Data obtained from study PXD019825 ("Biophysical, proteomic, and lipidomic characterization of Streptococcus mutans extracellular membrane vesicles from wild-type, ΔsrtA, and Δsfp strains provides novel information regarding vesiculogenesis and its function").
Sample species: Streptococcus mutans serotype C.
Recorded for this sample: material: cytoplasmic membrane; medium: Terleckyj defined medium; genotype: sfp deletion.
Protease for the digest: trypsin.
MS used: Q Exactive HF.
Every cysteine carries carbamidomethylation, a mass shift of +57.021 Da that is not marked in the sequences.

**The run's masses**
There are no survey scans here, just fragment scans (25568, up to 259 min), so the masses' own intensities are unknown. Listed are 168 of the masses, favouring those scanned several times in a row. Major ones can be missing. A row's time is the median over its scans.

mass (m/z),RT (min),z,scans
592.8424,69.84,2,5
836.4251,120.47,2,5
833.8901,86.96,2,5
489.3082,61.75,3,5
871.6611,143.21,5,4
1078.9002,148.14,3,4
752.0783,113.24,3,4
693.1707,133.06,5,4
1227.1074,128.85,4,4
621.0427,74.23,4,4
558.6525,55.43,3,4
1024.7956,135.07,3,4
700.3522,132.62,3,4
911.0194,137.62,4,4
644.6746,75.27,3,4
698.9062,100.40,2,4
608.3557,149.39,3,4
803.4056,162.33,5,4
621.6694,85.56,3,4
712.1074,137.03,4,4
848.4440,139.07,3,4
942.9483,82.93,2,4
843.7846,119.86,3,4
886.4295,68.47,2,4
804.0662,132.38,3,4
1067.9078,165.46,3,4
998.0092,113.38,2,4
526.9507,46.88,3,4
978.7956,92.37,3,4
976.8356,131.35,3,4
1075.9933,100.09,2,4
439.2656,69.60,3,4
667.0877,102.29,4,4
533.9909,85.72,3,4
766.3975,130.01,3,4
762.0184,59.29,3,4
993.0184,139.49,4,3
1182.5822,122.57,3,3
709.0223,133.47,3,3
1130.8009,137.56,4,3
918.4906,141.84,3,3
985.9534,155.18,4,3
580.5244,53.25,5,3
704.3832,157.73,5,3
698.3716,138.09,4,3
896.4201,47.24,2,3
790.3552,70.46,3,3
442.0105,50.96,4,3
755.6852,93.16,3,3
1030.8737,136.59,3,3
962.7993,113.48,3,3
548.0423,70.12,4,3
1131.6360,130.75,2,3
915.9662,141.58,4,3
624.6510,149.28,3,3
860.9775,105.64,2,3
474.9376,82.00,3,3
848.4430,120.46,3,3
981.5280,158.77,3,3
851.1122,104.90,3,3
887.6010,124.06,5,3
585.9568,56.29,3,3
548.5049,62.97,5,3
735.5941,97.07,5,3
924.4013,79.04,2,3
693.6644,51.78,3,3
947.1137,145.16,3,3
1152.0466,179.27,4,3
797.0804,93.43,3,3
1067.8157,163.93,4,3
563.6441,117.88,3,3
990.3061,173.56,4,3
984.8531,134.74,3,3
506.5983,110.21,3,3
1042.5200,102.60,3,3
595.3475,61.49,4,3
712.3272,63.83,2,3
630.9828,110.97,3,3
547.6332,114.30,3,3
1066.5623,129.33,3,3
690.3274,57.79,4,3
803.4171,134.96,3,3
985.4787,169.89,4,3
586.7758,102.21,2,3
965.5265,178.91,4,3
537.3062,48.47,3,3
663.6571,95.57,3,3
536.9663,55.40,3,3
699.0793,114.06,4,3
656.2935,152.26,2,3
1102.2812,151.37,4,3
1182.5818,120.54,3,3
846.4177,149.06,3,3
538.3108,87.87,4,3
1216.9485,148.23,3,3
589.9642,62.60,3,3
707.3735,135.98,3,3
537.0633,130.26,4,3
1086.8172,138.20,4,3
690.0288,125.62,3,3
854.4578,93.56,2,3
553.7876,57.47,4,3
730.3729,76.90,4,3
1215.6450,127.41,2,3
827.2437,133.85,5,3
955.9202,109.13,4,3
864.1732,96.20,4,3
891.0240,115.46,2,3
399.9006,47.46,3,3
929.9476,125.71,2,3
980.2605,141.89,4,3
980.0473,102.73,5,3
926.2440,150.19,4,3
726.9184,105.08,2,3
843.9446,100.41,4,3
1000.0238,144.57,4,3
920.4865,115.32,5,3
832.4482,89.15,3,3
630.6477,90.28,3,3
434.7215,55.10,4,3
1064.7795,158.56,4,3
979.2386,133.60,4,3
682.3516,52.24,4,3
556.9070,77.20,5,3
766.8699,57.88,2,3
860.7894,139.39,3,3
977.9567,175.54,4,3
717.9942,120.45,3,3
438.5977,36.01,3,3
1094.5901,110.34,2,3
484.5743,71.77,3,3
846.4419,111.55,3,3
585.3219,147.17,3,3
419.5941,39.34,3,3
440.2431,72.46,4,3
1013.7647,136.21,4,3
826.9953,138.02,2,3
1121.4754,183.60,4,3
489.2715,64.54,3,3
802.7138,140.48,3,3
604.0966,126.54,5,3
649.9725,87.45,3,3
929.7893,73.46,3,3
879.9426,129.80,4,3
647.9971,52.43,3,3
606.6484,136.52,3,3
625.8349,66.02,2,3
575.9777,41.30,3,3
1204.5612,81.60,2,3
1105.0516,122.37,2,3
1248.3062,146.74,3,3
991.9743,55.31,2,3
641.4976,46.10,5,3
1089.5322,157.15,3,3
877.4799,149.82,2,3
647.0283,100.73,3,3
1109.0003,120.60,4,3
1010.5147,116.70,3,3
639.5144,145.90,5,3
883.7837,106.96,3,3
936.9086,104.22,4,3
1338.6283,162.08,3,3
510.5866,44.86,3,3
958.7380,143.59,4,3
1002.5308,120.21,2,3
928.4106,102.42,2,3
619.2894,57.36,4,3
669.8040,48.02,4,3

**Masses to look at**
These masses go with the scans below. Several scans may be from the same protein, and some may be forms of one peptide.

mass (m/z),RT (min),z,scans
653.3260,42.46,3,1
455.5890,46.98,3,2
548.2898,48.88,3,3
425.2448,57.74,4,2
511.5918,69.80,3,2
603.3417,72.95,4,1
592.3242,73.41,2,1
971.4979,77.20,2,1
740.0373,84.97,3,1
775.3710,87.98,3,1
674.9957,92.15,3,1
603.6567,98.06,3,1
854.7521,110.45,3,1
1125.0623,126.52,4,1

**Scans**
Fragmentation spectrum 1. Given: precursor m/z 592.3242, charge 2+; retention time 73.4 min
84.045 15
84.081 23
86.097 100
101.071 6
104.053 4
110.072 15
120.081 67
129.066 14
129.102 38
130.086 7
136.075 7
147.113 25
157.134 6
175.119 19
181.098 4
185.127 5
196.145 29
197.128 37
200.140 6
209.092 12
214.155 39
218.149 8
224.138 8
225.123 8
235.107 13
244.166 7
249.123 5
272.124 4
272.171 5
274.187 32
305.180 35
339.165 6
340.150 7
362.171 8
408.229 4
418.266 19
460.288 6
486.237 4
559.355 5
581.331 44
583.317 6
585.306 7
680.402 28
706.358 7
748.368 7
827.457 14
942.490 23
Matches:
- QIDFVYLSAK - 0.99
From: PhoH-like protein (IGS65_000655, A0AAX1K2P1)
Peaks accounted for: 84.045 = Imm-Q-NH3 | 84.081 = Imm-K-NH3 | 86.097 = Imm-L/I | 101.071 = a1 | 120.081 = Imm-F | 129.102 = y1-H2O | 130.086 = y1-NH3 | 136.075 = Imm-Y | 147.113 = y1 | 200.140 = y2-H2O | 214.155 = a2 | 218.149 = y2 | 224.138 = b2-H2O | 225.123 = b2-NH3 | 305.180 = y3 | 339.165 = b3-H2O | 340.150 = b3-NH3 | 362.171 = internal-DFV | 418.266 = y4 | 486.237 = b4-H2O | 581.331 = y5 | 583.317 = prec-H2O^2 | 585.306 = b5-H2O | 680.402 = y6 | 748.368 = b6-H2O | 827.457 = y7 | 942.490 = y8

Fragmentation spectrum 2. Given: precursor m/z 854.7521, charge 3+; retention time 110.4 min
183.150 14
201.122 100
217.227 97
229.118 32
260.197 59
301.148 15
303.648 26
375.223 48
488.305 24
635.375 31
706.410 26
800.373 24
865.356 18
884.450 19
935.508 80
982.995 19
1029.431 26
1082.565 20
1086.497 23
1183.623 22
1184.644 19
Matches: unassigned

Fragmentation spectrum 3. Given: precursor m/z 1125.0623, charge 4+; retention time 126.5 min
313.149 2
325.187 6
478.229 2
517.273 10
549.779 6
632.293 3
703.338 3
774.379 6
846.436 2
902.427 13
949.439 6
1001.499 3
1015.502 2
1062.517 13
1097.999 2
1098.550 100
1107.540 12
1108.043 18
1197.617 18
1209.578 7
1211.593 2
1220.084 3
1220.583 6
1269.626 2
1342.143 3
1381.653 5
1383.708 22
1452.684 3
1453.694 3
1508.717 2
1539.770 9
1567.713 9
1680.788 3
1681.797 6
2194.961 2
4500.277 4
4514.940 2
Matches: not identified

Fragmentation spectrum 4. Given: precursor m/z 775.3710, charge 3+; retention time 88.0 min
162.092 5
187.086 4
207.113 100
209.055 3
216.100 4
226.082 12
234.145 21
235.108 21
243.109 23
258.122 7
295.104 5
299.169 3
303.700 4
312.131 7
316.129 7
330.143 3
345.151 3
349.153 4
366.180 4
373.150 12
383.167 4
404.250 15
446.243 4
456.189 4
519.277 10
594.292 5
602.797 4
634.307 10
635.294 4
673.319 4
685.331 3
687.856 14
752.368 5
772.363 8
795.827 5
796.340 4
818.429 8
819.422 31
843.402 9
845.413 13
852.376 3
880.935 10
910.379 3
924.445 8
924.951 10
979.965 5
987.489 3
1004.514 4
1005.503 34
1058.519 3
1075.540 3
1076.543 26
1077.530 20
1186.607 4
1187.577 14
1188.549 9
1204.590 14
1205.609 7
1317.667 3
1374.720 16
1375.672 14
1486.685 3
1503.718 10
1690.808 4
Matches:
- SFNQSAWEGLQAWGKDN[Deamidated]GLSK - 0.99
From: BMP family protein (lpp, Q4U3W7)
Peaks accounted for: 207.113 = a2 | 216.100 = internal-QS | 234.145 = y2 | 235.108 = b2 | 243.109 = internal-NQ | 258.122 = internal-AW | 312.131 = internal-NQS-H2O | 316.129 = internal-WE | 330.143 = internal-NQS | 349.153 = b3 | 373.150 = internal-WEG | 404.250 = y4 | 519.277 = y5 | 594.292 = y11-NH3^2 | 602.797 = y11^2 | 634.307 = y6 | 687.856 = y13^2 | 752.368 = y14^2 | 819.422 = y8 | 845.413 = y15^2 | 880.935 = y16^2 | 924.445 = y17^2 | 924.951 = y17^2 iso1 | 979.965 = y18-NH3^2 | 987.489 = y9-H2O | 1005.503 = y9 | 1058.519 = y10-H2O | 1076.543 = y10 | 1186.607 = y11-H2O | 1187.577 = y11-NH3 | 1204.590 = y11 | 1317.667 = y12 | 1374.720 = y13 | 1503.718 = y14 | 1690.808 = b15

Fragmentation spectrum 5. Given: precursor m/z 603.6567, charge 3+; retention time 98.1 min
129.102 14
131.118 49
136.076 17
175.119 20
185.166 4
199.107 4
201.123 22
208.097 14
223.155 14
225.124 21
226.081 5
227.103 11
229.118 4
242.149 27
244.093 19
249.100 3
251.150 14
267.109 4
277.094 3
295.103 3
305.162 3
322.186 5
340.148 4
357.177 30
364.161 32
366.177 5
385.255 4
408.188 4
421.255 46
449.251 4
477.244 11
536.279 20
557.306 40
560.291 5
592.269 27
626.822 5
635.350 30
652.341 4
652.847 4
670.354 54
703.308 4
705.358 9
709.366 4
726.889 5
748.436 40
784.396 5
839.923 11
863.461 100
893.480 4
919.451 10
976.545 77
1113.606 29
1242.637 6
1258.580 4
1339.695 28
Matches:
- LQDIPEHIDIVDVFR - 0.99
From: CoA-binding protein (IGS65_006360, A0AAX1K0T3)
Peaks accounted for: 175.119 = y1 | 199.107 = internal-PE-CO | 201.123 = internal-DI-CO | 223.155 = internal-HI-CO | 225.124 = b2-NH3 | 227.103 = internal-PE | 229.118 = internal-DI | 242.149 = b2 | 244.093 = internal-QD | 249.100 = internal-EH-H2O | 251.150 = internal-HI | 267.109 = internal-EH | 305.162 = y2-NH3 | 322.186 = y2 | 340.148 = b3-NH3 | 357.177 = b3 | 364.161 = internal-PEH | 366.177 = internal-HID | 421.255 = y3 | 477.244 = internal-IPEH | 536.279 = y4 | 557.306 = y9^2 | 592.269 = internal-PEHID | 635.350 = y5 | 670.354 = y11^2 | 705.358 = internal-PEHIDI | 726.889 = y12^2 | 748.436 = y6 | 839.923 = y14-NH3^2 | 863.461 = y7 | 976.545 = y8 | 1113.606 = y9 | 1242.637 = y10 | 1339.695 = y11

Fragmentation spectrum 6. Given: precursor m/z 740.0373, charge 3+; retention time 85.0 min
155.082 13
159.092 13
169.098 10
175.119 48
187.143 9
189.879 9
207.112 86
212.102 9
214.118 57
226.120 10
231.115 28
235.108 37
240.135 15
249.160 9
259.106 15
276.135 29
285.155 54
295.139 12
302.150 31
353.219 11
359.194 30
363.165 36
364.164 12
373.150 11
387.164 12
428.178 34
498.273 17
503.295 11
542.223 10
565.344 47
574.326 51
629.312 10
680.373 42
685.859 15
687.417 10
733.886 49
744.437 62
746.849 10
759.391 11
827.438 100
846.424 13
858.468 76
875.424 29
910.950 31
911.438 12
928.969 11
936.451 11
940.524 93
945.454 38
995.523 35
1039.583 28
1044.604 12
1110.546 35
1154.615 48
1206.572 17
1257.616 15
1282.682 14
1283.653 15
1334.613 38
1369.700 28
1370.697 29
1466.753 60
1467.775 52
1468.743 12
Matches:
- AYQFQNPSQDVIFDYVKR - 0.99
From: CoA-binding protein (IGS65_006360, A0AAX1K0T3)
Peaks accounted for: 175.119 = y1 | 207.112 = a2 | 235.108 = b2 | 363.165 = b3 | 428.178 = internal-PSQD | 565.344 = y4 | 680.373 = y5 | 733.886 = y12^2 | 827.438 = y6 | 846.424 = y14-NH3^2 | 940.524 = y7 | 1039.583 = y8 | 1154.615 = y9 | 1282.682 = y10 | 1369.700 = y11 | 1370.697 = y11 iso1 | 1466.753 = y12

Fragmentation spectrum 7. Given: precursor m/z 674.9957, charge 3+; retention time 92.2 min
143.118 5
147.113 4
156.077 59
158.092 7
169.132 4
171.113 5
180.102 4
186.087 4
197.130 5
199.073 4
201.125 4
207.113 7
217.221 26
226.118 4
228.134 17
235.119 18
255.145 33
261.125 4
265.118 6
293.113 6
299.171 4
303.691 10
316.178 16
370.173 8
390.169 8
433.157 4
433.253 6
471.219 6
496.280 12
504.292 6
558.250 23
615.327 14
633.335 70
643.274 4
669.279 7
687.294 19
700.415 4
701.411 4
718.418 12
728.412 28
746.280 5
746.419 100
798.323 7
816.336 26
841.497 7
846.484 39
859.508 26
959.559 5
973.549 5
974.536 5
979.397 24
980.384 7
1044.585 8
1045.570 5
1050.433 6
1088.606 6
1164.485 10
Matches:
- HPVVAEIINAYEESTDVH - 0.99
From: PhoH-like protein (IGS65_000655, A0AAX1K2P1)
Peaks accounted for: 143.118 = internal-VA-CO | 156.077 = y1 | 158.092 = internal-NA-CO | 169.132 = internal-PV-CO | 171.113 = internal-VA | 186.087 = internal-NA | 197.130 = internal-PV | 228.134 = internal-IN | 235.119 = b2 | 255.145 = y2 | 265.118 = internal-YE-CO | 293.113 = internal-YE | 299.171 = internal-INA | 316.178 = b3-H2O | 370.173 = y3 | 433.157 = internal-ESTD | 433.253 = b4 | 471.219 = y4 | 496.280 = internal-PVVAE | 504.292 = b5 | 558.250 = y5 | 615.327 = b6-H2O | 633.335 = b6 | 669.279 = y6-H2O | 687.294 = y6 | 728.412 = b7-H2O | 746.419 = b7 | 798.323 = y7-H2O | 816.336 = y7 | 841.497 = b8-H2O | 859.508 = b8 | 973.549 = b9 | 979.397 = y8 | 1044.585 = b10 | 1050.433 = y9 | 1164.485 = y10

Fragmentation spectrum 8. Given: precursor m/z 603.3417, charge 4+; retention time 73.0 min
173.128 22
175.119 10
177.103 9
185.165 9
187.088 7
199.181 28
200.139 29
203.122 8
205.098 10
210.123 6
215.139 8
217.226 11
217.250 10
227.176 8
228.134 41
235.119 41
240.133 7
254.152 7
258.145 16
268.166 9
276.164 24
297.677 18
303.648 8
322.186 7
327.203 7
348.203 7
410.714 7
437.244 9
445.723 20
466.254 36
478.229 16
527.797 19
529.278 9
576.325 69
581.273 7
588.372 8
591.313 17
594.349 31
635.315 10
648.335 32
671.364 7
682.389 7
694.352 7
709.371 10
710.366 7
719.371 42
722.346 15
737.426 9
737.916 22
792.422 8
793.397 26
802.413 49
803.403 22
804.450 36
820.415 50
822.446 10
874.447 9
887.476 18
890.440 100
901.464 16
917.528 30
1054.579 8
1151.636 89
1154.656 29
Matches:
- KGEYLGATVQVIPHITDALKEK - 0.99
From: CTP synthase (pyrG, Q8DWG1)
Peaks accounted for: 200.139 = internal-VQ-CO | 215.139 = internal-IT | 228.134 = internal-VQ | 235.119 = internal-PH | 258.145 = y2-H2O | 327.203 = internal-VQV | 348.203 = internal-IPH | 410.714 = b8^2 | 478.229 = b4 | 527.797 = y9^2 | 576.325 = y10^2 | 588.372 = y5 | 591.313 = b5 | 635.315 = internal-PHITDA | 648.335 = b6 | 719.371 = b7 | 737.426 = y13-H2O^2 | 737.916 = y13-NH3^2 | 792.422 = a8 | 802.413 = b8-H2O | 804.450 = y7 | 820.415 = b8 | 917.528 = y8 | 1054.579 = y9 | 1151.636 = y10

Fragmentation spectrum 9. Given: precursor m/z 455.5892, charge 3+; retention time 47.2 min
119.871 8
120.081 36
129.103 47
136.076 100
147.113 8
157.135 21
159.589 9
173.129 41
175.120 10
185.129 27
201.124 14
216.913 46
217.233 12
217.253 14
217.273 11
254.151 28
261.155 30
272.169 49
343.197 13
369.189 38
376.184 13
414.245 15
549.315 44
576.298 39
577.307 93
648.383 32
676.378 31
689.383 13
Matches:
- RLGSYVLSIDNK - 0.99
From: NAD kinase (nadK, Q8DU98)
Peaks accounted for: 129.103 = y1-H2O | 136.076 = Imm-Y | 147.113 = y1 | 173.129 = internal-LS-CO | 201.124 = internal-LS | 261.155 = y2 | 376.184 = y3 | 414.245 = b4 | 549.315 = a5 | 576.298 = y5 | 577.307 = b5 | 648.383 = a6 | 676.378 = b6 | 689.383 = y6

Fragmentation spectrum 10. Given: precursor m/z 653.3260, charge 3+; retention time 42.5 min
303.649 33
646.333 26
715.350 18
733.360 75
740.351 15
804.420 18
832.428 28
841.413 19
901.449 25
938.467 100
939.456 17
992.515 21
Matches:
- FRGDGISVSTPTGSTAYNK - 0.90
From: NAD kinase (nadK, Q8DU98)
Peaks accounted for: 646.333 = b6 | 715.350 = b7-H2O | 733.360 = b7 | 740.351 = y7 | 832.428 = b8 | 841.413 = y8 | 901.449 = b9-H2O | 938.467 = y9

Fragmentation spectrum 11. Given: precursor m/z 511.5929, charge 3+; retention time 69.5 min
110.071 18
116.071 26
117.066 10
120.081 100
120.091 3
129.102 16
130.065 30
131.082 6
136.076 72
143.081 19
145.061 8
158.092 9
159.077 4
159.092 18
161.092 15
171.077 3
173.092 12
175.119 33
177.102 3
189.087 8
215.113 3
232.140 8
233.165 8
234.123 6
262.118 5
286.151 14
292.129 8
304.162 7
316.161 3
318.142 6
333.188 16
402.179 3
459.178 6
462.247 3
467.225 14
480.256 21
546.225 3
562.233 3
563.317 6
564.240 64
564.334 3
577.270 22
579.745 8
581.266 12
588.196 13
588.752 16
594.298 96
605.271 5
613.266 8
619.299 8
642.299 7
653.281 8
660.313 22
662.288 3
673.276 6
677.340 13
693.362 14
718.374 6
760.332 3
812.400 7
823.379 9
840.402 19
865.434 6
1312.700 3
Matches:
- KFWTNYVNFTGR - 0.99
From: DUF805 domain-containing protein (IGS65_004860, A0AAX1K090)
Peaks accounted for: 120.081 = Imm-F | 131.082 = internal-TG-CO | 136.076 = Imm-Y | 158.092 = y1-NH3 | 159.077 = internal-TG | 159.092 = Imm-W | 175.119 = y1 | 215.113 = y2-NH3 | 232.140 = y2 | 234.123 = internal-NF-CO | 262.118 = internal-NF | 316.161 = y3-NH3 | 333.188 = y3 | 402.179 = internal-WTN | 462.247 = b3 | 480.256 = y4 | 577.270 = y5-NH3 | 594.298 = y5 | 660.313 = b5-NH3 | 677.340 = b5 | 693.362 = y6 | 823.379 = b6-NH3 | 840.402 = b6

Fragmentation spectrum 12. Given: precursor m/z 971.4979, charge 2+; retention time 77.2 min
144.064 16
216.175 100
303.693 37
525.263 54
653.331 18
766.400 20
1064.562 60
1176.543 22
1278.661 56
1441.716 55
Matches:
- KETAAYDVAQVLQSAGYK - 0.90
From: CoA-binding protein (IGS65_006360, A0AAX1K0T3)
Peaks accounted for: 525.263 = y5 | 653.331 = y6 | 766.400 = y7 | 1064.562 = y10 | 1278.661 = y12 | 1441.716 = y13

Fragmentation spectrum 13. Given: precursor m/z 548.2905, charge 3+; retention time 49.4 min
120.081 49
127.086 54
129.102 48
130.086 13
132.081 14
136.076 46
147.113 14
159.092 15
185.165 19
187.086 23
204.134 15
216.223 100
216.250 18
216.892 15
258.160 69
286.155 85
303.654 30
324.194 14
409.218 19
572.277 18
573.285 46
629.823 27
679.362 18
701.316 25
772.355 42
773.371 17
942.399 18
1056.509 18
Matches:
- VWVIGVDRDQAAEGK - 0.90
From: BMP family protein (lpp, Q4U3W7)
Peaks accounted for: 129.102 = y1-H2O | 130.086 = y1-NH3 | 147.113 = y1 | 159.092 = Imm-W | 204.134 = y2 | 258.160 = a2 | 286.155 = b2 | 573.285 = y11^2 | 629.823 = y12^2 | 679.362 = y13^2 | 701.316 = y7-NH3

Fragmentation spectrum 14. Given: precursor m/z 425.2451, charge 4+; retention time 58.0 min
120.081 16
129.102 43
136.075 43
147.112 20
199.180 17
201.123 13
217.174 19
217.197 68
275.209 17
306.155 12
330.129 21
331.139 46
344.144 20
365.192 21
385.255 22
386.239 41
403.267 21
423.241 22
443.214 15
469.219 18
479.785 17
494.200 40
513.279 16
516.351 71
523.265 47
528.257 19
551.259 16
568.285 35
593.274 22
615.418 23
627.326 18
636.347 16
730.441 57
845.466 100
Matches:
- NIHYVIIDDVIQKK - 0.99
From: BMP family protein (lpp, Q4U3W7)
Peaks accounted for: 129.102 = y1-H2O | 136.075 = Imm-Y | 147.112 = y1 | 275.209 = y2 | 330.129 = internal-DDV | 344.144 = internal-IDD | 365.192 = b3 | 385.255 = y3-H2O | 386.239 = y3-NH3 | 403.267 = y3 | 423.241 = y7^2 | 443.214 = internal-IDDV | 479.785 = y8^2 | 513.279 = internal-IHYV | 516.351 = y4 | 528.257 = b4 | 615.418 = y5 | 627.326 = b5 | 730.441 = y6 | 845.466 = y7

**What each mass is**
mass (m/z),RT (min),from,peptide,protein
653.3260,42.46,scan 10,FRGDGISVSTPTGSTAYNK,nadK
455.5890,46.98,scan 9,RLGSYVLSIDNK,nadK
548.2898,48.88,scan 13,VWVIGVDRDQAAEGK,lpp
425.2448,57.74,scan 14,NIHYVIIDDVIQKK,lpp
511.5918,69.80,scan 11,KFWTNYVNFTGR,DUF805 domain-containing protein (A0AAX1K090)
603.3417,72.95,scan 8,KGEYLGATVQVIPHITDALKEK,pyrG
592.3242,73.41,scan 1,QIDFVYLSAK,PhoH-like protein (A0AAX1K2P1)
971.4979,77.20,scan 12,KETAAYDVAQVLQSAGYK,CoA-binding protein (A0AAX1K0T3)
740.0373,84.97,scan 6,AYQFQNPSQDVIFDYVKR,CoA-binding protein (A0AAX1K0T3)
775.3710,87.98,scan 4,SFNQSAWEGLQAWGKDN[Deamidated]GLSK,lpp
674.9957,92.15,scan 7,HPVVAEIINAYEESTDVH,PhoH-like protein (A0AAX1K2P1)
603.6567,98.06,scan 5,LQDIPEHIDIVDVFR,CoA-binding protein (A0AAX1K0T3)
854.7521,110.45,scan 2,unknown,-
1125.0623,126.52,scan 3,unknown,-

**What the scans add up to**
- Scans 1 and 7: 2 peptides of PhoH-like protein (IGS65_000655, A0AAX1K2P1). These scans cover residues 290-299 and 304-321 of its 321 residues.
- Scans 4, 13 and 14: 3 peptides of BMP family protein (lpp, Q4U3W7). These scans cover residues 51-71, 121-134 and 252-266 of its 349 residues.
- Scans 5, 6 and 12: 3 peptides of CoA-binding protein (IGS65_006360, A0AAX1K0T3). These scans cover residues 2-19, 32-49 and 71-85 of its 142 residues.
- Scans 9 and 10: 2 peptides of NAD kinase (nadK, Q8DU98). These scans cover residues 156-174 and 222-233 of its 277 residues.